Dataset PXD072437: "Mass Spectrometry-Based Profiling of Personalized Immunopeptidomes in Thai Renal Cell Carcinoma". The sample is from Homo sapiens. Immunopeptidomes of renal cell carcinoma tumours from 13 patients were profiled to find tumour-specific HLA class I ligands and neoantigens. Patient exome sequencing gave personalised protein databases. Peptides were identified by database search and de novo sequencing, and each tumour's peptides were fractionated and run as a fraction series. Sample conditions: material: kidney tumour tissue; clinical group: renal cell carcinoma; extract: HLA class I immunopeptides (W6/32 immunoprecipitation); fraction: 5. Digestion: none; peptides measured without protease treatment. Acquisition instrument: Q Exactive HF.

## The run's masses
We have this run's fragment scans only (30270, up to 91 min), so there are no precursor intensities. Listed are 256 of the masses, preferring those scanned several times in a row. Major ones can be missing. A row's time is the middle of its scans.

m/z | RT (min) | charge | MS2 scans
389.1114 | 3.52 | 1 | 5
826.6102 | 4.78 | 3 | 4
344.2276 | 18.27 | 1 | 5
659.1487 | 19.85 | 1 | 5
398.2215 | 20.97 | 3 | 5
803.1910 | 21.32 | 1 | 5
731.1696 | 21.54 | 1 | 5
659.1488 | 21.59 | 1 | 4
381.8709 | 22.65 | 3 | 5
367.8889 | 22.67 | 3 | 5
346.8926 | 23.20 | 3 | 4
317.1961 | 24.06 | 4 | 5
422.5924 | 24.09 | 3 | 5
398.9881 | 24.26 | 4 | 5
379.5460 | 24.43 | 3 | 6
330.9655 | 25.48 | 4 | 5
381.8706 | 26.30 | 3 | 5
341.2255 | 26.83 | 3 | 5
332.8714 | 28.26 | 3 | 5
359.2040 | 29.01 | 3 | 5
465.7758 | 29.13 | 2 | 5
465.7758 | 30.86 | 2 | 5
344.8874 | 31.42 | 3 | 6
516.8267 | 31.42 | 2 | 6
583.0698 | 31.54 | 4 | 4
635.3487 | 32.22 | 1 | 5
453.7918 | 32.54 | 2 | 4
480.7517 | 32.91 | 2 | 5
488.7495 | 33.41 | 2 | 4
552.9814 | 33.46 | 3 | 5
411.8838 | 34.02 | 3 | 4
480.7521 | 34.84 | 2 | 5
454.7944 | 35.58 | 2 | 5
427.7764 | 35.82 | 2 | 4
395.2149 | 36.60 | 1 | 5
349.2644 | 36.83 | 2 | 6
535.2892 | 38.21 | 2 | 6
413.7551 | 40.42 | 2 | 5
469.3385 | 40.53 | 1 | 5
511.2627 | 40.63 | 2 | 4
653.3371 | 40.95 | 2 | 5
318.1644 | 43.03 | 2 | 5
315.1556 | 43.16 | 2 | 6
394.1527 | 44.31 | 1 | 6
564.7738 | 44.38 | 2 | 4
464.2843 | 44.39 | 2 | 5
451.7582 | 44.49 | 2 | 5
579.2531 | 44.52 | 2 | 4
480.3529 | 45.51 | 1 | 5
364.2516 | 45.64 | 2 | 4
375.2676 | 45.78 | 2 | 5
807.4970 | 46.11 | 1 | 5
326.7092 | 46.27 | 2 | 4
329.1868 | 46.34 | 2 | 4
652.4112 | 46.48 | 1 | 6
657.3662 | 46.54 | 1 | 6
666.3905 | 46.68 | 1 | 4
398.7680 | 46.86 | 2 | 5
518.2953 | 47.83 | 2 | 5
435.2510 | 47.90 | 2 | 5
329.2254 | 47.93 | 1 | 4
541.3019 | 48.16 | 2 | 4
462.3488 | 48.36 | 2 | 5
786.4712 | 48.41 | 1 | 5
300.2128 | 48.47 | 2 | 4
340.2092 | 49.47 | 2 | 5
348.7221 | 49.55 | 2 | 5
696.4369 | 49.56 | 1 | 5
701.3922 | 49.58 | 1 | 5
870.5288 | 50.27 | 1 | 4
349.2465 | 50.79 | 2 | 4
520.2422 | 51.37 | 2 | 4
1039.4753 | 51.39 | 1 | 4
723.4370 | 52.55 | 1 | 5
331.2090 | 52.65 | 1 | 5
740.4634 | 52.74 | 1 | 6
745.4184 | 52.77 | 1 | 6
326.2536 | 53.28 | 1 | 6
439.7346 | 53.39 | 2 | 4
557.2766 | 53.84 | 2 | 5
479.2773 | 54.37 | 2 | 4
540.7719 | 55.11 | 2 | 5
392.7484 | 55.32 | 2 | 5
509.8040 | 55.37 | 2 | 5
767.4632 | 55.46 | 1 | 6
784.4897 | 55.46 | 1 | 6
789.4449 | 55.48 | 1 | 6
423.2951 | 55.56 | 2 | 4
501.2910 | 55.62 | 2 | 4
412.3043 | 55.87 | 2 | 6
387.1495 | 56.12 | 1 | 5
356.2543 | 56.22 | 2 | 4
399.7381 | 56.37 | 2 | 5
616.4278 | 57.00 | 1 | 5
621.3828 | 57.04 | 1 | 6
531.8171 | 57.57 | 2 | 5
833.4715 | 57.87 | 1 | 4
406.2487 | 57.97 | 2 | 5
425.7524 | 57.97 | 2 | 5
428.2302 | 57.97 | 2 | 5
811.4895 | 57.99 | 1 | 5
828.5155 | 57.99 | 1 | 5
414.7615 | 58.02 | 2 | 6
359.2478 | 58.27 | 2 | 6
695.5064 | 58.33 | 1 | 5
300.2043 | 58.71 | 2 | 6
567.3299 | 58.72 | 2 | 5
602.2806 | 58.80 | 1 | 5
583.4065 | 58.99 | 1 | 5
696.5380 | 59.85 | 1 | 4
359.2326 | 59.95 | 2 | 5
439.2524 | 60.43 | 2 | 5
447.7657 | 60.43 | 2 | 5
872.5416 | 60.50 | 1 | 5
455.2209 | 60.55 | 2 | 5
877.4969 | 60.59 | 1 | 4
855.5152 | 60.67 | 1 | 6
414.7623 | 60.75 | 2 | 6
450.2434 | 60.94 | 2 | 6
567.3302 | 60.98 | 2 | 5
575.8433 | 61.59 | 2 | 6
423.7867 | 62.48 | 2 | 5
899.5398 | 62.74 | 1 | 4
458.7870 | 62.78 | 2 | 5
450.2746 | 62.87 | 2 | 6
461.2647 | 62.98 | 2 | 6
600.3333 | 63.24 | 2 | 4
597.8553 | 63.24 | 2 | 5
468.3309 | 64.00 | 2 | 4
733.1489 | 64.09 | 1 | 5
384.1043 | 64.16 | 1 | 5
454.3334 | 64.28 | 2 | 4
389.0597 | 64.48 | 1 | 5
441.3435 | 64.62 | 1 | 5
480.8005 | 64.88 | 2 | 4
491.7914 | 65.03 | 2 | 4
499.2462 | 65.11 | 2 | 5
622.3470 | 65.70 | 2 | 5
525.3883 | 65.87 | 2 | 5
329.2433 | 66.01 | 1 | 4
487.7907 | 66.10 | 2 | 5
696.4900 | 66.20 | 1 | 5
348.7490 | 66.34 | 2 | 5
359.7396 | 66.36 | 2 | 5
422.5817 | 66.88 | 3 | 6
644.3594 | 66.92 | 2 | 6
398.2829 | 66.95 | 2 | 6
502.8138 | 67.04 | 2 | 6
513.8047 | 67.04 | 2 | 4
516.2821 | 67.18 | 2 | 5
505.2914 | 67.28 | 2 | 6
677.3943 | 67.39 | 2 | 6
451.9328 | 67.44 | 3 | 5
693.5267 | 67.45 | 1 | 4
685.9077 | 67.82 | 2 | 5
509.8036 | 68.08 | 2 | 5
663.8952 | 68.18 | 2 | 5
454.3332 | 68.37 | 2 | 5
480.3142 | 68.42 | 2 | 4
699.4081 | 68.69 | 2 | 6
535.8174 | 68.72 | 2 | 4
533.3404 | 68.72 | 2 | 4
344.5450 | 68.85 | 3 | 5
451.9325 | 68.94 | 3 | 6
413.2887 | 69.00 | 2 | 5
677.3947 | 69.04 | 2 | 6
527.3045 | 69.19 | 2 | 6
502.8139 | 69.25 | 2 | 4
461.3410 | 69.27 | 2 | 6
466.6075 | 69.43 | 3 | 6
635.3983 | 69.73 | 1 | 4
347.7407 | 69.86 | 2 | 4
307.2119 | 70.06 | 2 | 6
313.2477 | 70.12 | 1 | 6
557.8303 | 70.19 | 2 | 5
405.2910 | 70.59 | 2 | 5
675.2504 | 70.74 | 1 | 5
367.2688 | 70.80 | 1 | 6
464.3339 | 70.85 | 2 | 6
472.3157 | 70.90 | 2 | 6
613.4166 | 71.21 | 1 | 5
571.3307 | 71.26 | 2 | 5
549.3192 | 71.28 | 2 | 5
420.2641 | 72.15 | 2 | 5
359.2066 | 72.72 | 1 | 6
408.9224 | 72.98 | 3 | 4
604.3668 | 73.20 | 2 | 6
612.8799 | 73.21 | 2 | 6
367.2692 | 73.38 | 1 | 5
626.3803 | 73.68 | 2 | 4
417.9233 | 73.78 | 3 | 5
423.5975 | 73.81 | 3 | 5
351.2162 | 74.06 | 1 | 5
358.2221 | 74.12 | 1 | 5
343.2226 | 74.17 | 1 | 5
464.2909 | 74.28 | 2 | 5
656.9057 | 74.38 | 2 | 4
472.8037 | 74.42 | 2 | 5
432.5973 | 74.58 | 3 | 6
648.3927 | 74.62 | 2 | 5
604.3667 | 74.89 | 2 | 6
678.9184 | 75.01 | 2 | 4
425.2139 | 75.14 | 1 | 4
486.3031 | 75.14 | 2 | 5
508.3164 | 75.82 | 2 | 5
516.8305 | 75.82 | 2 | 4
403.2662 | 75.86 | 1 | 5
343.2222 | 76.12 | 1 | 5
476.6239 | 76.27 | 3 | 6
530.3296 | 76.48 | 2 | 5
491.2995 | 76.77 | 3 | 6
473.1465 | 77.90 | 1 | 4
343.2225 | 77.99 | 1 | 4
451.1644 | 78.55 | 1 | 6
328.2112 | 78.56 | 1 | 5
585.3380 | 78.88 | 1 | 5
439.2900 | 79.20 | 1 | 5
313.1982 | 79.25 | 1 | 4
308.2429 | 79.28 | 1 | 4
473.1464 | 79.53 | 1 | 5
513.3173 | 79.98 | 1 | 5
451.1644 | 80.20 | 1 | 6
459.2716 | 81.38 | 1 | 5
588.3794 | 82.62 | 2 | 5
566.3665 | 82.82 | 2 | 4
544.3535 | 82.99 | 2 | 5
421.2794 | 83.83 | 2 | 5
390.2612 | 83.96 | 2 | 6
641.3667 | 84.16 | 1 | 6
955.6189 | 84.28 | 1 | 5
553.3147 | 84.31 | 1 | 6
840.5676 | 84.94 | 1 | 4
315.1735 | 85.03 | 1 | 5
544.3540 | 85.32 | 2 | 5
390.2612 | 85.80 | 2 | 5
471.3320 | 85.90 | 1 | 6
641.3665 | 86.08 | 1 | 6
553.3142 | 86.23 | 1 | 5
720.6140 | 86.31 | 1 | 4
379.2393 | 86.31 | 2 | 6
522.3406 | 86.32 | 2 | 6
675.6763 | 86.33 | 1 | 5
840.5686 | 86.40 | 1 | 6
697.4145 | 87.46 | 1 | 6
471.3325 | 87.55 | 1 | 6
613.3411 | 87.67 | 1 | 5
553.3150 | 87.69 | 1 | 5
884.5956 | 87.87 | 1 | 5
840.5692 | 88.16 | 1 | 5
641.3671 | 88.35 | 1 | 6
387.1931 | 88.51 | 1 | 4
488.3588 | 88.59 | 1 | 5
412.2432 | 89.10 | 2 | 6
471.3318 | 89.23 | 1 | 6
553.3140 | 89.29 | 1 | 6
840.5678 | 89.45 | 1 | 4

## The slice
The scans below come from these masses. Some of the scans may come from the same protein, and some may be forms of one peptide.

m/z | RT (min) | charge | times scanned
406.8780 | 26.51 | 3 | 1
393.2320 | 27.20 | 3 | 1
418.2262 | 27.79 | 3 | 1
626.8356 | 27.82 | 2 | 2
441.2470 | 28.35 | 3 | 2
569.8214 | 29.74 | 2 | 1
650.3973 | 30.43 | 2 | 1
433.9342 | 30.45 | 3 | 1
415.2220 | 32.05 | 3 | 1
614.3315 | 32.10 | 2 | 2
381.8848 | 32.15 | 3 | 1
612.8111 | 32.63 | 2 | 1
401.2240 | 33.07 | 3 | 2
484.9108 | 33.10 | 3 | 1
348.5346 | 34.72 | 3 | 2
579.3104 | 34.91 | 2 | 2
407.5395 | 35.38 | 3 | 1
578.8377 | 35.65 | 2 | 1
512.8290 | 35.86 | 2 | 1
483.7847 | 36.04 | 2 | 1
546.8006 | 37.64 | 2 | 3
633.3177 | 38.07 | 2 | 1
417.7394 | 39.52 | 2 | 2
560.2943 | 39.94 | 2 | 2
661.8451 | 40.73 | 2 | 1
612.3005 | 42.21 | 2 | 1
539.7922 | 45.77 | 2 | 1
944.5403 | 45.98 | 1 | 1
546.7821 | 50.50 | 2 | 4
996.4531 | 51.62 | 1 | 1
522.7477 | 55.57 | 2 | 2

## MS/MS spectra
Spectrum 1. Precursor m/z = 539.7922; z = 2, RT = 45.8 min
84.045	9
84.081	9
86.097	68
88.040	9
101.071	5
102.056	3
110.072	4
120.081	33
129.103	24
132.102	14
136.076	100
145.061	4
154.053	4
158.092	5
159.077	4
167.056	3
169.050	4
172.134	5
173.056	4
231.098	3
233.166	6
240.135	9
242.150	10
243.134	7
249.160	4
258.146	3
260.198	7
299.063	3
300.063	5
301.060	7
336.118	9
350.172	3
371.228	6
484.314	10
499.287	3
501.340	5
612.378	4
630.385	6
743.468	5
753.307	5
Peak assignments:
84.05 immonium E-H2O
84.08 immonium K-NH3
86.10 immonium L/I
88.04 a1
101.07 immonium Q
102.06 immonium E
132.10 y1
136.08 immonium Y
145.06 a2
173.06 b2
240.14 internal EK-H2O
242.15 y2-H2O
243.13 y2-NH3
258.15 internal EK
336.12 b3
371.23 internal LEK
484.31 y4-NH3
499.29 internal EKLQ
501.34 y4
612.38 y5-H2O
630.39 y5
743.47 y6
Rank 1: DGYLEKLQI
Assignment confidence: near certain, 99%
Also possible: none

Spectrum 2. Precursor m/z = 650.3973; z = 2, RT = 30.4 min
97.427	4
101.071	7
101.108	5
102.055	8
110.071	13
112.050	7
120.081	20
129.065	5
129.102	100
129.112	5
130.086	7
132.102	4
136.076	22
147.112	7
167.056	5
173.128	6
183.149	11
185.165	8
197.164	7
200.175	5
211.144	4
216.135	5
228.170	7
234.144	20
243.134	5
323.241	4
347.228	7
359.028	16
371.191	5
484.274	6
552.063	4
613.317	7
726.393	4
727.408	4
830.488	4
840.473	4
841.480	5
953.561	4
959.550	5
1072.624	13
Peak assignments:
101.07 immonium Q
101.11 a1
102.06 immonium E
129.10 y1-H2O
130.09 y1-NH3
147.11 y1
200.18 a2
211.14 b2-NH3
216.14 y2-H2O
228.17 b2
234.14 y2
323.24 b3-H2O
347.23 y3
371.19 internal ELQ
484.27 internal IELQ
830.49 y7
840.47 b7
953.56 b8
1072.62 y9
Rank 1: KVIELQEIISK
Assignment confidence: near certain, 99%
Also possible: none

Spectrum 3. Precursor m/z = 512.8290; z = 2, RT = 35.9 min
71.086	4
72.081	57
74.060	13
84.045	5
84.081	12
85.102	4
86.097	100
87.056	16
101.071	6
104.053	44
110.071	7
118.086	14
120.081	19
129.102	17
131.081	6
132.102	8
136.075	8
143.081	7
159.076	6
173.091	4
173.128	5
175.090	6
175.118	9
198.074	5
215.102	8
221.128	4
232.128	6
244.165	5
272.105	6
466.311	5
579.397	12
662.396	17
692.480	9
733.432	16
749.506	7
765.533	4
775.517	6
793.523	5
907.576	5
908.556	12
Peak assignments:
72.08 immonium V
74.06 immonium T
86.10 immonium L/I
87.06 immonium N
118.09 y1
215.10 y2-NH3
232.13 y2
466.31 b4
579.40 b5
692.48 b6
765.53 a7
775.52 b7-H2O
793.52 b7
907.58 b8
Rank 1: IPRVILTNV
Assignment confidence: near certain, 99%
Also possible: none

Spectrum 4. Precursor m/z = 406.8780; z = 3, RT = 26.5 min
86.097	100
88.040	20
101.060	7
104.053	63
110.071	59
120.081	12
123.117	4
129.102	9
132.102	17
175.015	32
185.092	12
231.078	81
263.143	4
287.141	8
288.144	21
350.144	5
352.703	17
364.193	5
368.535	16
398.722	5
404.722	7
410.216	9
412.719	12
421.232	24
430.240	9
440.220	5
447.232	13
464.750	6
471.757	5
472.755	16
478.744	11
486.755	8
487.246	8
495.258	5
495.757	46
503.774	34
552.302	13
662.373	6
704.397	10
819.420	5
Peak assignments:
86.10 immonium L/I
88.04 a1
104.05 immonium M
110.07 immonium H
120.08 immonium F
132.10 y1
185.09 a2
263.14 y2
368.54 y8(3+)
410.22 b6(2+)
430.24 y6(2+)
478.74 b7(2+)
495.26 y7-NH3(2+)
503.77 y7(2+)
552.30 y8(2+)
704.40 internal PFRFR
819.42 b6
Rank 1: DPFRFRHMI
Assignment confidence: near certain, 99%
Also possible: none

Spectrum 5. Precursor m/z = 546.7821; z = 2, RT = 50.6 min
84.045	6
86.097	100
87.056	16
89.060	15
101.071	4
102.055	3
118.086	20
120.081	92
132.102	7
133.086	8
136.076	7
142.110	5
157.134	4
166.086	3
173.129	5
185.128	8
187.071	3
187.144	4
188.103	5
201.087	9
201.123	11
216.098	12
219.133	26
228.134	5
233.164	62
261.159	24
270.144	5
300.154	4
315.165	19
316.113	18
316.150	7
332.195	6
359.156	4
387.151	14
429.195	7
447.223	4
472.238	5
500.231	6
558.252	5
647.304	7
Peak assignments:
84.05 immonium E-H2O
86.10 immonium L/I
87.06 immonium N
102.06 immonium E
118.09 y1
120.08 immonium F
157.13 internal LA-CO
185.13 internal LA
187.07 internal DA
188.10 internal NT-CO
201.09 internal AE
201.12 y2-H2O
216.10 internal NT
219.13 y2
228.13 internal LN
233.16 a2
261.16 b2
300.15 internal DAL
315.17 y3-H2O
316.11 internal AED
316.15 y3-NH3
332.20 b3
387.15 internal AEDA
429.20 internal LAED
558.25 b5-H2O
647.30 b6
Rank 1: FLAEDALNTV
Assignment confidence: near certain, 98%
Also possible: none

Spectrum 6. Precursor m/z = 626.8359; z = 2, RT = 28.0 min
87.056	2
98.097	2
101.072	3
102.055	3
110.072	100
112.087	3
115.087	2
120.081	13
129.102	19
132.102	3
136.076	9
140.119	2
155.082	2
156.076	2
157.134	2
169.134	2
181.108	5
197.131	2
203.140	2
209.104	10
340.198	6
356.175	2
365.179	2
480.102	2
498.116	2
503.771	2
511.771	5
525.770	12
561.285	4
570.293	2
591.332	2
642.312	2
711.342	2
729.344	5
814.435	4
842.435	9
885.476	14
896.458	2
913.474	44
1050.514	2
Peak assignments:
87.06 immonium N
102.06 immonium E
110.07 immonium H
112.09 immonium R-NH3
132.10 y1
181.11 internal AH-CO
203.14 y2
209.10 internal AH
340.20 y3
356.18 b6-H2O(2+)
365.18 b6(2+)
525.77 b9(2+)
561.29 b10(2+)
642.31 b5
711.34 b6-H2O
729.34 b6
814.44 a7
842.44 b7
885.48 a8
896.46 b8-NH3
913.47 b8
1050.51 b9
Rank 1: RENIESLAHAL
Assignment confidence: near certain, 99%
Also possible: none

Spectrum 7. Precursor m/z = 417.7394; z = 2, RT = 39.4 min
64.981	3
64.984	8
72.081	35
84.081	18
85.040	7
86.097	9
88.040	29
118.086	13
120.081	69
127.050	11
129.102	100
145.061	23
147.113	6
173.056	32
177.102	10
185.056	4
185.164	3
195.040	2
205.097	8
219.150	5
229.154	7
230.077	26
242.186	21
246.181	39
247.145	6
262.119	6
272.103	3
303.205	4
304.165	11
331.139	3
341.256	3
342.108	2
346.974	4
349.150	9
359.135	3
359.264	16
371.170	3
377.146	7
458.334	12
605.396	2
Peak assignments:
72.08 immonium V
84.08 immonium K-NH3
86.10 immonium L/I
88.04 a1
118.09 y1
120.08 immonium F
145.06 a2
173.06 b2
177.10 internal GF-CO
205.10 internal GF
219.15 internal FV-CO
229.15 y2-NH3
230.08 b3
242.19 internal LK
246.18 y2
247.15 internal FV
262.12 internal GGF
303.21 y5(2+)
304.17 internal GFV
341.26 y3-H2O
349.15 a4
359.14 b4-H2O
359.26 y3
377.15 b4
458.33 y4
605.40 y5
Rank 1: DGGFVLKV
Assignment confidence: likely, 75%
Also possible: DNFVLKV [long shot, 25%]

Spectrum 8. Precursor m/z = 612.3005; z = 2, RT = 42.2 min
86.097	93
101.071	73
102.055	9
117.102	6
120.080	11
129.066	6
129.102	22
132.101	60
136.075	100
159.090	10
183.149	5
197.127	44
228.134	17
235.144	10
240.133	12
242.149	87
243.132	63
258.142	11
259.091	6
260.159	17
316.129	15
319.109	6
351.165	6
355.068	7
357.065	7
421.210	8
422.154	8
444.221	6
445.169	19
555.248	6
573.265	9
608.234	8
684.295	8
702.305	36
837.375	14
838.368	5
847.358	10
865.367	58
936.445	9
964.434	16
Peak assignments:
86.10 immonium L/I
101.07 immonium Q
102.06 immonium E
132.10 y1
136.08 immonium Y
159.09 immonium W
228.13 internal VQ
240.13 b2-H2O
242.15 y2-H2O
243.13 y2-NH3
258.14 b2
259.09 internal EE
260.16 y2
316.13 internal EW
422.15 internal EEY
444.22 b3
445.17 internal EWE
555.25 b4-H2O
573.27 b4
608.23 internal WEEY
684.30 b5-H2O
702.31 b5
837.38 a6
847.36 b6-H2O
865.37 b6
936.45 a7
964.43 b7
Rank 1: KEWEEYVQI
Assignment confidence: near certain, 98%
Also possible: none

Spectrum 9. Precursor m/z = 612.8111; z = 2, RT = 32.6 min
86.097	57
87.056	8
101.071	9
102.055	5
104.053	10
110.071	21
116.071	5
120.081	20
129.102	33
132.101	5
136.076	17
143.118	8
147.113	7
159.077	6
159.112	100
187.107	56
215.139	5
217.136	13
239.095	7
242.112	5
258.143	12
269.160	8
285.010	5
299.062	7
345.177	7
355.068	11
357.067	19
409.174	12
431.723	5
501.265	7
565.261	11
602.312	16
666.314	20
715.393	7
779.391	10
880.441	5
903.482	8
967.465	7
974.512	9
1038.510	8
Peak assignments:
86.10 immonium L/I
104.05 immonium M
129.10 y1-H2O
147.11 y1
159.08 internal AS
159.11 a2
187.11 b2
215.14 internal TI
258.14 b3
345.18 b4
409.17 y3
431.72 y8-H2O(2+)
501.27 y5-CH4SO
565.26 y5
602.31 y6-CH4SO
666.31 y6
715.39 y7-CH4SO
779.39 y7
880.44 y8
967.47 y9
974.51 y10-CH4SO
1038.51 y10
Rank 1: SVASTITGVM(+15.99)DK
Assignment confidence: near certain, 99%
Also possible: none

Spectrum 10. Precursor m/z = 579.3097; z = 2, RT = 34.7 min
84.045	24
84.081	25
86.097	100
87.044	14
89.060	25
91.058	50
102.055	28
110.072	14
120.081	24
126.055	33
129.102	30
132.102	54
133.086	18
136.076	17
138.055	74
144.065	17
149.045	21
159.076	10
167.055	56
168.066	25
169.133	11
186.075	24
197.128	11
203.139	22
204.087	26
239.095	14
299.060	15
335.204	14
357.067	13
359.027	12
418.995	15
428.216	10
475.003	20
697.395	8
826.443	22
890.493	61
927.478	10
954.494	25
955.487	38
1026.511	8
Peak assignments:
84.05 immonium E-H2O
86.10 immonium L/I
102.06 immonium E
132.10 y1
159.08 a2
203.14 y2
697.40 b6
826.44 b7
955.49 b8
1026.51 b9
Rank 1: GEIRQLEEAL
Assignment confidence: toss-up, 60%
Also possible: PASRITAEEAL [long shot, 15%]

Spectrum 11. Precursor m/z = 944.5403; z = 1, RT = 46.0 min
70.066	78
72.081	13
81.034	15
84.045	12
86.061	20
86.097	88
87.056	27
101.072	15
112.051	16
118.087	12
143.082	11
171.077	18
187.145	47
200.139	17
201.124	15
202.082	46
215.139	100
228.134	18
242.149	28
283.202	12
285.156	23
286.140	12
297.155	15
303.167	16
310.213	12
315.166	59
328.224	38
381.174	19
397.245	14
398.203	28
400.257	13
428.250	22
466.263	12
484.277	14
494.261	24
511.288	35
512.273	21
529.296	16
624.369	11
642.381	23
Peak assignments:
72.08 immonium V
84.05 immonium Q-NH3
86.10 immonium L/I
87.06 immonium N
101.07 immonium Q
118.09 y1
187.15 a2
200.14 internal NI-CO
201.12 internal LS
202.08 internal SN
215.14 b2
228.13 internal NI
242.15 internal IQ
285.16 y3-H2O
297.16 internal LSN-H2O
303.17 y3
315.17 internal LSN
328.22 b3
397.25 b4-H2O
428.25 internal LLSN
511.29 b5-H2O
512.27 b5-NH3
529.30 b5
624.37 b6-H2O
642.38 b6
Rank 1: TLLSNIQGV
Assignment confidence: very likely, 95%
Also possible: none

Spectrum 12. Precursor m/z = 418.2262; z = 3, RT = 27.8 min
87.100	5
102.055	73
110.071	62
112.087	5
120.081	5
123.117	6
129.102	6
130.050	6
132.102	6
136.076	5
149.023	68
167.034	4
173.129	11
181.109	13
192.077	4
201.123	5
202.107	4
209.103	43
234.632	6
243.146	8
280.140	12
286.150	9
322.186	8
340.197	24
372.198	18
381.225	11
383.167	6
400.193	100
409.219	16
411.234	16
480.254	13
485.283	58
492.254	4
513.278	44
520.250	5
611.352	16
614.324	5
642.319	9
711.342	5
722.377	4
Same neutral mass as scan 6, in a different charge state and at about the same time. Recurring here: that scan's b5, y1 and y3.
Peak assignments:
102.06 immonium E
110.07 immonium H
112.09 immonium R-NH3
132.10 y1
173.13 internal SL-CO
181.11 internal AH-CO
201.12 internal SL
209.10 internal AH
280.14 internal AHA
286.15 b2
322.19 y3-H2O
340.20 y3
372.20 a3
383.17 b3-NH3
400.19 b3
409.22 internal SLAH
411.23 y4
485.28 a4
513.28 b4
611.35 y6
614.32 a5
642.32 b5
711.34 b6-H2O
722.38 y7-H2O
Rank 1: RENIESLAHAL
Assignment confidence: near certain, 99%
Also possible: none

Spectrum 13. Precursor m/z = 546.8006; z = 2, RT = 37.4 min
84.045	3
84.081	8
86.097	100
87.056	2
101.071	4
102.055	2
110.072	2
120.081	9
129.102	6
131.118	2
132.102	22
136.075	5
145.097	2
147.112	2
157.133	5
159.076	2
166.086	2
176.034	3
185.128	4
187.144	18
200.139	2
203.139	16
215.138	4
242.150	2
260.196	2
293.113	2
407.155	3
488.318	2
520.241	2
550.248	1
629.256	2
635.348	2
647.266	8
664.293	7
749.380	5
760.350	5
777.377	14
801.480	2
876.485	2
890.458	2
Peak assignments:
84.05 immonium E-H2O
84.08 immonium K-NH3
86.10 immonium L/I
87.06 immonium N
102.06 immonium E
132.10 y1
136.08 immonium Y
185.13 y2-H2O
203.14 y2
293.11 internal EY
407.16 internal YEN
520.24 internal YENI
550.25 b4
647.27 b5-NH3
664.29 b5
749.38 a6
760.35 b6-NH3
777.38 b6
890.46 b7
Rank 1: KEYENIIAL
Assignment confidence: near certain, 99%
Also possible: none

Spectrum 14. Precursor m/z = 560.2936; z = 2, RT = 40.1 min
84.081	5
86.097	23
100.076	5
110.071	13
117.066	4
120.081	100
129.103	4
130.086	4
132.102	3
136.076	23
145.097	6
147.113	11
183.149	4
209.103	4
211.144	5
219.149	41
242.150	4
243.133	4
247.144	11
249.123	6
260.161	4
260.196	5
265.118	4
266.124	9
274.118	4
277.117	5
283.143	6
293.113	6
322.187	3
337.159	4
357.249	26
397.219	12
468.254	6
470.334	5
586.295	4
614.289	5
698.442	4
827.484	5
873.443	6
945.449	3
Peak assignments:
86.10 immonium L/I
110.07 immonium H
120.08 immonium F
132.10 y1
136.08 immonium Y
209.10 internal AH
219.15 a2
242.15 y2-H2O
243.13 y2-NH3
247.14 b2
260.16 y2
265.12 internal YE-CO
266.12 internal HQ
293.11 internal YE
322.19 internal LAH
337.16 internal AHQ
397.22 y3
468.25 y4
873.44 y7
Rank 1: VFYELAHQL
Assignment confidence: near certain, 99%
Also possible: none

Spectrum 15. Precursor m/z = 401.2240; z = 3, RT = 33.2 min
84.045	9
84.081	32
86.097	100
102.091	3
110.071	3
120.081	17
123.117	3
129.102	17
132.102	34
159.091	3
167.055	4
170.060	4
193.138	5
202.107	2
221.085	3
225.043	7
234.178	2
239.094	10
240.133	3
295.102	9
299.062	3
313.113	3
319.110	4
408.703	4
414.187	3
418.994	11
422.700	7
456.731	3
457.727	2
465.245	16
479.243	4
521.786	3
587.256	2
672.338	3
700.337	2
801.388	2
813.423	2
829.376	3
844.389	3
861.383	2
Peak assignments:
84.05 immonium E-H2O
84.08 immonium K-NH3
86.10 immonium L/I
132.10 y1
159.09 immonium W
240.13 b2-H2O
414.19 b6-NH3(2+)
422.70 b6(2+)
479.24 b7(2+)
587.26 internal EWDR
844.39 b6
Rank 1: KEWDREILL
Assignment confidence: very likely, 90%
Also possible: none

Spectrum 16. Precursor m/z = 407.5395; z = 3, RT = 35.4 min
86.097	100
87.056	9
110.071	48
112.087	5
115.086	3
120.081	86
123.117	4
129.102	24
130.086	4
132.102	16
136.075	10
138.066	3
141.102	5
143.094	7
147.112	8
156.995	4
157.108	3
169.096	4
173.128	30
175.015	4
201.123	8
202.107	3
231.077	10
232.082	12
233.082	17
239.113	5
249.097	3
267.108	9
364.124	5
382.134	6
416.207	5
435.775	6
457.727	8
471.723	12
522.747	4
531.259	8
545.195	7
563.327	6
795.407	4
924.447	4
Peak assignments:
86.10 immonium L/I
110.07 immonium H
112.09 immonium R-NH3
120.08 immonium F
132.10 y1
136.08 immonium Y
239.11 a2
249.10 b2-H2O
267.11 b2
364.12 b3-H2O
382.13 b3
471.72 b7(2+)
545.20 b4
563.33 y4
Rank 1: HEDYIRQFL
Assignment confidence: near certain, 99%
Also possible: none

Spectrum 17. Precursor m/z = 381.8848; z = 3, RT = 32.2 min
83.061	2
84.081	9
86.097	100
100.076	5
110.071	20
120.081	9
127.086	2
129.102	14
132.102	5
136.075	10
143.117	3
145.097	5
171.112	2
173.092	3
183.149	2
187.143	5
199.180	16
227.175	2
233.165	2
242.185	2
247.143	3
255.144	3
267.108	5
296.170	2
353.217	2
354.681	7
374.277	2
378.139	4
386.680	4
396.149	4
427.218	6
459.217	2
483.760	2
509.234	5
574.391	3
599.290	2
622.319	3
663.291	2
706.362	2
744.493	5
Peak assignments:
84.08 immonium K-NH3
86.10 immonium L/I
110.07 immonium H
132.10 y1
136.08 immonium Y
199.18 internal II-CO
227.18 internal II
242.19 internal IK
267.11 b2
378.14 b3-H2O
396.15 b3
509.23 b4
622.32 b5
Rank 1: HEEIIKVYL
Assignment confidence: near certain, 99%
Also possible: none

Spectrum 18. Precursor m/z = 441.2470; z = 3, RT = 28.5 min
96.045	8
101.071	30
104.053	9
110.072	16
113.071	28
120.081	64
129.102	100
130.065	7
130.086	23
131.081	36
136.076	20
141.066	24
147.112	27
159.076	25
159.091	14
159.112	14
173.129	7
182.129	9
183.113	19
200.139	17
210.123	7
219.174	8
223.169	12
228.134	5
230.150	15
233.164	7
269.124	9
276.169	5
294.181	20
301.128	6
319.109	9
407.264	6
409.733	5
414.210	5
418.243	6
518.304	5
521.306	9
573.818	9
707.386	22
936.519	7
Peak assignments:
101.07 immonium Q
120.08 immonium F
129.10 y1-H2O
130.09 y1-NH3
131.08 a2
141.07 b2-H2O
147.11 y1
159.08 b2
159.09 immonium W
200.14 internal QV-CO
228.13 internal QV
230.15 internal TK
269.12 b3-H2O
276.17 y2-H2O
294.18 y2
301.13 internal WN
407.26 y3
409.73 y6-NH3(2+)
414.21 internal WNL
418.24 y6(2+)
518.30 y8(2+)
521.31 y4
573.82 y9-NH3(2+)
707.39 y5
936.52 y7
Rank 1: GTQVTKWNLFK
Assignment confidence: near certain, 99%
Also possible: none

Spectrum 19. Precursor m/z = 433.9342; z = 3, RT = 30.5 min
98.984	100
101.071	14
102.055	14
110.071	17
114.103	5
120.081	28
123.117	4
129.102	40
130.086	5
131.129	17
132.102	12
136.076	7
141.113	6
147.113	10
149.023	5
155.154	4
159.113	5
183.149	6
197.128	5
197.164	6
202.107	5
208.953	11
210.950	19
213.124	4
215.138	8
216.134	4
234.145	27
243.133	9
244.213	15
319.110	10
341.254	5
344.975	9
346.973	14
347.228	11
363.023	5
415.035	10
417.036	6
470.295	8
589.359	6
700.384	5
The same neutral mass as scan 2, at another charge and at about the same time. Recurring here: that scan's y1, y2 and y3.
Peak assignments:
101.07 immonium Q
102.06 immonium E
129.10 y1-H2O
130.09 y1-NH3
147.11 y1
216.13 y2-H2O
234.15 y2
341.25 b3
347.23 y3
470.30 b4
589.36 y5
700.38 y6-NH3
Rank 1: KVIELQEIISK
Assignment confidence: near certain, 99%
Also possible: none

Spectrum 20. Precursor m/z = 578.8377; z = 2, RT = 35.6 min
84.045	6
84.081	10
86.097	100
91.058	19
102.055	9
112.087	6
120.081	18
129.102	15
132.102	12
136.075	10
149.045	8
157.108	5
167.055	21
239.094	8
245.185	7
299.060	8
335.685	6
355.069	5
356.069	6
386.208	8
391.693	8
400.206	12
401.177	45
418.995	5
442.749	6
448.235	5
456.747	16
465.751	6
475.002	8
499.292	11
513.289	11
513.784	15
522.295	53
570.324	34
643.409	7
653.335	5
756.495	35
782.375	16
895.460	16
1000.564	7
Peak assignments:
84.05 immonium E-H2O
86.10 immonium L/I
102.06 immonium E
112.09 immonium R-NH3
132.10 y1
245.19 y2
335.69 b5(2+)
391.69 b6-NH3(2+)
400.21 b6(2+)
401.18 b3
448.24 b7-NH3(2+)
456.75 b7(2+)
513.29 b8(2+)
570.32 parent-NH3(2+)
643.41 y5
653.34 b5-NH3
756.50 y6
782.38 b6-NH3
895.46 b7-NH3
1000.56 y8
Rank 1: REDIRELIL
Assignment confidence: near certain, 99%
Also possible: none

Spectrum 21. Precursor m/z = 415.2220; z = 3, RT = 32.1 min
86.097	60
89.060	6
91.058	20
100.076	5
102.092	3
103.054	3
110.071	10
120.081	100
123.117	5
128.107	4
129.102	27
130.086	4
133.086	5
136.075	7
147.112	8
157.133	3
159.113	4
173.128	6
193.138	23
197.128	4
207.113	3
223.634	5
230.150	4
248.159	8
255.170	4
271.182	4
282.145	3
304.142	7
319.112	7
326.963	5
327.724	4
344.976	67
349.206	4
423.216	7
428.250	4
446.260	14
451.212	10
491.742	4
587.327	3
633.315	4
Peak assignments:
86.10 immonium L/I
120.08 immonium F
129.10 y1-H2O
130.09 y1-NH3
147.11 y1
223.63 y4(2+)
230.15 y2-H2O
248.16 y2
304.14 b2
349.21 y3
423.22 a3
428.25 y4-H2O
446.26 y4
451.21 b3
587.33 b5-CH4SO
633.32 b5-H2O
Rank 1: RM(+15.99)FLSFPTTK
Assignment confidence: near certain, 99%
Also possible: none

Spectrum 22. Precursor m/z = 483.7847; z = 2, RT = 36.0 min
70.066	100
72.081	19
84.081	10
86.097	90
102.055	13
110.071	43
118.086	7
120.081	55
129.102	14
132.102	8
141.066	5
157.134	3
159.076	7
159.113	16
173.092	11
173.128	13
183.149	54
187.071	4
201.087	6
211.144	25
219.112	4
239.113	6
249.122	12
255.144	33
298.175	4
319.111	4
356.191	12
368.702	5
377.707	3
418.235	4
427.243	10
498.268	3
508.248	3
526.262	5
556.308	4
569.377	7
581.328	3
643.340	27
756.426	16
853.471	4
Peak assignments:
70.07 immonium P
72.08 immonium V
86.10 immonium L/I
110.07 immonium H
118.09 y1
183.15 a2
211.14 b2
239.11 internal TH
255.14 y2
298.18 internal PLS
356.19 y3
418.24 y8-H2O(2+)
427.24 y8(2+)
556.31 y5
643.34 y6
756.43 y7
853.47 y8
Rank 1: LPLSSLTHV
Assignment confidence: near certain, 99%
Also possible: none

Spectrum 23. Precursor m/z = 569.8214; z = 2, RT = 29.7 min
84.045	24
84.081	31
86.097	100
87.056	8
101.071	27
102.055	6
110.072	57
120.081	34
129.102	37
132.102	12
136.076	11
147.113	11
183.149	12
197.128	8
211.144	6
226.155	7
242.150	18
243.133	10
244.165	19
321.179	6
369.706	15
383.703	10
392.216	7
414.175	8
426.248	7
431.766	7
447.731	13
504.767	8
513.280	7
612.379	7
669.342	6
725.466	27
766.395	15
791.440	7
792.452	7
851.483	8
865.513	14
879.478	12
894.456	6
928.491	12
Peak assignments:
84.05 immonium Q-NH3
86.10 immonium L/I
101.07 immonium Q
110.07 immonium H
120.08 immonium F
132.10 y1
183.15 a2
211.14 b2
242.15 y2-H2O
243.13 y2-NH3
383.70 b6(2+)
504.77 y8-NH3(2+)
513.28 y8(2+)
766.40 b6
791.44 y6
851.48 a7
879.48 b7
928.49 y7
Rank 1: LPHRDFLQI
Assignment confidence: very likely, 85%
Also possible: LPPISEELQL [long shot, 15%]

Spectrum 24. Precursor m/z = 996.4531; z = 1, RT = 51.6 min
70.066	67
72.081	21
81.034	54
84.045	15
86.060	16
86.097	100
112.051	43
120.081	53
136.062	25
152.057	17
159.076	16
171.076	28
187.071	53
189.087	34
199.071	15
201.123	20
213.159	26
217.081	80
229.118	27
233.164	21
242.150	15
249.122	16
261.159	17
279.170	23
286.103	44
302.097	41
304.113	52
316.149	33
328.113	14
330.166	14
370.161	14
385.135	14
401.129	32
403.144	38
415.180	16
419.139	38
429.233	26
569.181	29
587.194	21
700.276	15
Peak assignments:
84.05 immonium E-H2O
86.10 immonium L/I
120.08 immonium F
159.08 a2
187.07 b2
261.16 y2-H2O
279.17 y2
286.10 internal DTS-H2O
302.10 b3
304.11 internal DTS
316.15 internal SDL
385.14 b4-H2O
403.14 b4
419.14 internal DTSD
587.19 b6-H2O
700.28 b7-H2O
Rank 1: GEDTSDLFL
Assignment confidence: near certain, 99%
Also possible: none

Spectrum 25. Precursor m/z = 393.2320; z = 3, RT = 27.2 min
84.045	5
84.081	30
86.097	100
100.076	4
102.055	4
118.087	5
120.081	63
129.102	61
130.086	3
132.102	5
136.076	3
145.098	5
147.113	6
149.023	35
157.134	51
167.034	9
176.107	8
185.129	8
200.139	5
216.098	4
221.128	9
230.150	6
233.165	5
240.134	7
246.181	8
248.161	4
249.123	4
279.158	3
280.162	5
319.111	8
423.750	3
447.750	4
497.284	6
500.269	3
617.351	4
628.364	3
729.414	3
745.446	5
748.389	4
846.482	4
Peak assignments:
84.05 immonium E-H2O
84.08 immonium K-NH3
86.10 immonium L/I
100.08 y1-H2O
102.06 immonium E
118.09 y1
120.08 immonium F
157.13 a2
185.13 b2
221.13 internal FT-CO
230.15 internal TK
246.18 y2
249.12 internal FT
423.75 y7(2+)
497.28 y8(2+)
500.27 internal KELE
617.35 y5
745.45 y6
Rank 1: ALFTKELEKV
Assignment confidence: near certain, 99%
Also possible: none

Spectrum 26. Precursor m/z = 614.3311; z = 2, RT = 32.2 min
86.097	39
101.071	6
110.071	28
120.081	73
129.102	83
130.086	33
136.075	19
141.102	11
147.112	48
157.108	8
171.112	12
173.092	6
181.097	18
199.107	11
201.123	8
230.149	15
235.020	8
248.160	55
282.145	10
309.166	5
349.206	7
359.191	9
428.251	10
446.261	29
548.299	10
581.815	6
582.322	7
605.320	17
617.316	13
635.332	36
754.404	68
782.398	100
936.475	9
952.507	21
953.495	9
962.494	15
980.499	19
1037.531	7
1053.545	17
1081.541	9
Compared with scan 21, the neutral mass is about 16.00 Da lighter. The peaks in common include scan 21's y1, y2, y3 and y4.
Peak assignments:
86.10 immonium L/I
120.08 immonium F
129.10 y1-H2O
130.09 y1-NH3
147.11 y1
171.11 internal PT-CO
181.10 internal PT-H2O
199.11 internal PT
201.12 internal LS
230.15 y2-H2O
248.16 y2
309.17 b5-H2O(2+)
349.21 y3
428.25 y4-H2O
446.26 y4
548.30 b4
605.32 parent-H2O(2+)
617.32 b5-H2O
635.33 b5
754.40 a6
782.40 b6
952.51 a8
962.49 b8-H2O
980.50 b8
1053.55 y9-H2O
1081.54 b9
Rank 1: RMFLSFPTTK
Assignment confidence: near certain, 99%
Also possible: none

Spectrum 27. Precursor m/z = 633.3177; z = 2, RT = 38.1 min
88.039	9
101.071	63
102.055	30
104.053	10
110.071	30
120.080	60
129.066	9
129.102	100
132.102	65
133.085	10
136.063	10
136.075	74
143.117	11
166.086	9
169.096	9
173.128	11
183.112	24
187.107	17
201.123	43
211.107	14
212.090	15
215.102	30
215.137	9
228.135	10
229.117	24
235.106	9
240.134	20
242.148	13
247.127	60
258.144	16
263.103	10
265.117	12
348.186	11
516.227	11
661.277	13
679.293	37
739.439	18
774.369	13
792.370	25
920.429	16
Peak assignments:
88.04 immonium D
101.07 immonium Q
102.06 immonium E
132.10 y1
136.08 immonium Y
229.12 y2-H2O
240.13 b2-H2O
247.13 y2
258.14 b2
516.23 b4
661.28 b5-H2O
679.29 b5
774.37 b6-H2O
792.37 b6
920.43 b7
Rank 1: KEEEYLQVDL
Assignment confidence: near certain, 99%
Also possible: none

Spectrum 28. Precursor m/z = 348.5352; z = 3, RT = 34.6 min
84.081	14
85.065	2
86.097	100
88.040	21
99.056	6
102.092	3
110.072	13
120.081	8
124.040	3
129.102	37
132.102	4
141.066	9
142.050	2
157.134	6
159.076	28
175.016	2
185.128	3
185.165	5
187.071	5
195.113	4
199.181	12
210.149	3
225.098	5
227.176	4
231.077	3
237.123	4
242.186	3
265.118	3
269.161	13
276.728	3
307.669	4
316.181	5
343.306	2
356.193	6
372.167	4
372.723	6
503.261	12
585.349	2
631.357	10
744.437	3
Peak assignments:
84.08 immonium K-NH3
86.10 immonium L/I
88.04 a1
110.07 immonium H
120.08 immonium F
132.10 y1
157.13 internal AL-CO
159.08 a2
185.13 internal AL
187.07 b2
199.18 internal LL-CO
225.10 internal SH
227.18 internal LL
242.19 internal LK
269.16 y2
307.67 y5-NH3(2+)
316.18 y5(2+)
356.19 y3
372.17 internal FSH
372.72 y6(2+)
503.26 y4
631.36 y5
744.44 y6
Rank 1: DALLKFSHI
Assignment confidence: near certain, 99%
Also possible: none

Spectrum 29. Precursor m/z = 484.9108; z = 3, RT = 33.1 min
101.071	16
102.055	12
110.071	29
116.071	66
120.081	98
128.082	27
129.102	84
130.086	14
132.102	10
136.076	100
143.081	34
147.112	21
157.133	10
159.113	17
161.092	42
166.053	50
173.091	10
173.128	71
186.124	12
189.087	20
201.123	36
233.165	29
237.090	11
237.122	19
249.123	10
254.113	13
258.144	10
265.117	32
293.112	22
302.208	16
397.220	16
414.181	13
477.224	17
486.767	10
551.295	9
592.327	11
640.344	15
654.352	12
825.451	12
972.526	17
Peak assignments:
101.07 immonium Q
102.06 immonium E
120.08 immonium F
129.10 y1-H2O
130.09 y1-NH3
136.08 immonium Y
147.11 y1
161.09 a2
189.09 b2
258.14 y2-NH3
486.77 y8(2+)
551.30 y9(2+)
640.34 y5
825.45 y7
972.53 y8
Rank 1: STYEFGKAFFQK
Assignment confidence: near certain, 99%
Also possible: none

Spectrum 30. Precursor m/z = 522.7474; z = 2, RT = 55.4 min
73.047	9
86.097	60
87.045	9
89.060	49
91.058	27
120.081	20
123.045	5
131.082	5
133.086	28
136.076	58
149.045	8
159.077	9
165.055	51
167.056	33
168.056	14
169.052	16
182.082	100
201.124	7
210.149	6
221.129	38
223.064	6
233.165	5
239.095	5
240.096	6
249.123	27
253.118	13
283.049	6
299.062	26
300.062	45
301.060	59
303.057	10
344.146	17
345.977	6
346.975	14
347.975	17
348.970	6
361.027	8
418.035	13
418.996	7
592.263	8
Peak assignments:
86.10 immonium L/I
120.08 immonium F
136.08 immonium Y
182.08 y1
221.13 a2
249.12 b2
253.12 y2
344.15 internal IDD
592.26 b5
Rank 1: TFIDDISAY
Assignment confidence: near certain, 98%
Also possible: none

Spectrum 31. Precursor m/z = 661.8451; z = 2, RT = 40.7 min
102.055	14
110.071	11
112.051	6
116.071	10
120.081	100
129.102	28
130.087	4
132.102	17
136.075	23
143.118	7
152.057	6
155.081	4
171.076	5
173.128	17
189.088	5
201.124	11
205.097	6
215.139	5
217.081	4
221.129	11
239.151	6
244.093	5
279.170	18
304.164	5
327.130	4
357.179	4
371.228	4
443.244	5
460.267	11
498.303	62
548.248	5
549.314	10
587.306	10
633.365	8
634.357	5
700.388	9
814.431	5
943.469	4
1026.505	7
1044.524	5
Peak assignments:
102.06 immonium E
120.08 immonium F
132.10 y1
279.17 y2
357.18 internal ELN
371.23 b3
587.31 b5
700.39 b6
814.43 b7
943.47 b8
1026.51 b9-H2O
1044.52 b9
Rank 1: KEISELNETFL
Assignment confidence: near certain, 99%
Also possible: none

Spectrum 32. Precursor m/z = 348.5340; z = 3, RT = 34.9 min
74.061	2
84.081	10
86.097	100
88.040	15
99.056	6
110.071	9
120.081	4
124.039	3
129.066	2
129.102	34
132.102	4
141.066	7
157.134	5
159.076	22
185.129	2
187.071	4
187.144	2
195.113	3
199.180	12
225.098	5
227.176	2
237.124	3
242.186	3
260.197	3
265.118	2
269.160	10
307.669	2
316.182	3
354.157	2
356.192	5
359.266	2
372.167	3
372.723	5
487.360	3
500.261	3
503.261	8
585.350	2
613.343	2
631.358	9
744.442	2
The same precursor as scan 28 and at about the same time. Recurring here: that scan's y1, y2, y3, y4, y5, y5(2+), y6 and y6(2+).
Peak assignments:
84.08 immonium K-NH3
86.10 immonium L/I
88.04 a1
110.07 immonium H
120.08 immonium F
132.10 y1
157.13 internal AL-CO
159.08 a2
185.13 internal AL
187.07 b2
199.18 internal LL-CO
225.10 internal SH
227.18 internal LL
242.19 internal LK
269.16 y2
307.67 y5-NH3(2+)
316.18 y5(2+)
354.16 internal FSH-H2O
356.19 y3
372.17 internal FSH
372.72 y6(2+)
500.26 internal KFSH
503.26 y4
613.34 y5-H2O
631.36 y5
744.44 y6
Rank 1: DALLKFSHI
Assignment confidence: near certain, 99%
Also possible: none

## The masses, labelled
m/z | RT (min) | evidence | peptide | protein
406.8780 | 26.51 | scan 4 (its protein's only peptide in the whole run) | DPFRFRHMI | TIAM1 (rests on one peptide)
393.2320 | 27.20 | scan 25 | ALFTKELEKV | NUCB2 (or a close relative)
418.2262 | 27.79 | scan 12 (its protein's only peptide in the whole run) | RENIESLAHAL | RAD50 (rests on one peptide)
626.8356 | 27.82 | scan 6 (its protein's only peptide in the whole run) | RENIESLAHAL | RAD50 (rests on one peptide)
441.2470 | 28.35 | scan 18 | GTQVTKWNLFK | LRP2
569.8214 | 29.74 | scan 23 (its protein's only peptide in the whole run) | LPHRDFLQI | DBR1 (rests on one peptide)
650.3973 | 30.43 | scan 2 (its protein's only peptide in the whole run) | KVIELQEIISK | PPFIA1 (rests on one peptide)
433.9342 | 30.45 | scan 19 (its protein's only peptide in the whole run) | KVIELQEIISK | PPFIA1 (rests on one peptide)
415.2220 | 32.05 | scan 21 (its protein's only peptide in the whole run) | RM(+15.99)FLSFPTTK | HBA1 (or a close relative) (rests on one peptide)
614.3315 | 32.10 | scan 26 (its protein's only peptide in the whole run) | RMFLSFPTTK | HBA1 (or a close relative) (rests on one peptide)
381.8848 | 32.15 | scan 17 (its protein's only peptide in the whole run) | HEEIIKVYL | TUFT1 (rests on one peptide)
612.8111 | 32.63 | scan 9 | SVASTITGVM(+15.99)DK | PLIN2
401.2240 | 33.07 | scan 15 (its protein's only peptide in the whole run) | KEWDREILL | ARMCX1 (rests on one peptide)
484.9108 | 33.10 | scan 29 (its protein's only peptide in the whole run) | STYEFGKAFFQK | SLC25A40 (rests on one peptide)
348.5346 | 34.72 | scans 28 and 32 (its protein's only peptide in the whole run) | DALLKFSHI | TMBIM6 (rests on one peptide)
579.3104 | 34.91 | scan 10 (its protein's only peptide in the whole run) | GEIRQLEEAL (uncertain) | CGNL1, if the peptide is right (rests on one peptide)
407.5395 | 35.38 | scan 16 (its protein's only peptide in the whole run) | HEDYIRQFL | BLVRA (rests on one peptide)
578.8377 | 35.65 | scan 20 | REDIRELIL | SENP7
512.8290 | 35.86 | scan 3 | IPRVILTNV | SENP7
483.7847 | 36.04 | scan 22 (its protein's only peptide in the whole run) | LPLSSLTHV | ORC2 (rests on one peptide)
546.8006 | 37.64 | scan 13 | KEYENIIAL | NUCB2
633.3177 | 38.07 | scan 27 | KEEEYLQVDL | DDR1
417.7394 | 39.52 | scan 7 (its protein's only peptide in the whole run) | DGGFVLKV (uncertain) | OBSL1, if the peptide is right (rests on one peptide)
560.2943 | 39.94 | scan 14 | VFYELAHQL | HIF1A
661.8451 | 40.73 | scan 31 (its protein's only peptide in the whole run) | KEISELNETFL | GCC2 (rests on one peptide)
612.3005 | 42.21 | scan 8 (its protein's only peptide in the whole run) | KEWEEYVQI | SETD3 (rests on one peptide)
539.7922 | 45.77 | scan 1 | DGYLEKLQI | CDK17
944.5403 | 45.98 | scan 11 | TLLSNIQGV | PLIN2
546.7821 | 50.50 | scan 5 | FLAEDALNTV | DDR1
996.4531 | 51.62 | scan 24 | GEDTSDLFL | XPO1
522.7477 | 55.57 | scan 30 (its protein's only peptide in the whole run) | TFIDDISAY | PADI2 (rests on one peptide)

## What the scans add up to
- Scans 3 and 20: 2 peptides of Sentrin-specific protease 7 (SENP7, Q9BQF6). These scans cover residues 162-170 and 1030-1038 of its 1050 residues.
- Scans 5 and 27: 2 peptides of Epithelial discoidin domain-containing receptor 1 (DDR1, Q08345). These scans cover residues 82-91 and 904-913 of its 913 residues.
- Scans 9 and 11: 2 peptides of Perilipin-2 (PLIN2, Q99541). These scans cover residues 129-140 and 327-335 of its 437 residues.
- Scans 13 and 25: 2 peptides of Nucleobindin-2 (NUCB2, P80303). These scans cover residues 268-277 and 348-356 of its 420 residues. 1 of the peptides could also come from a close relative.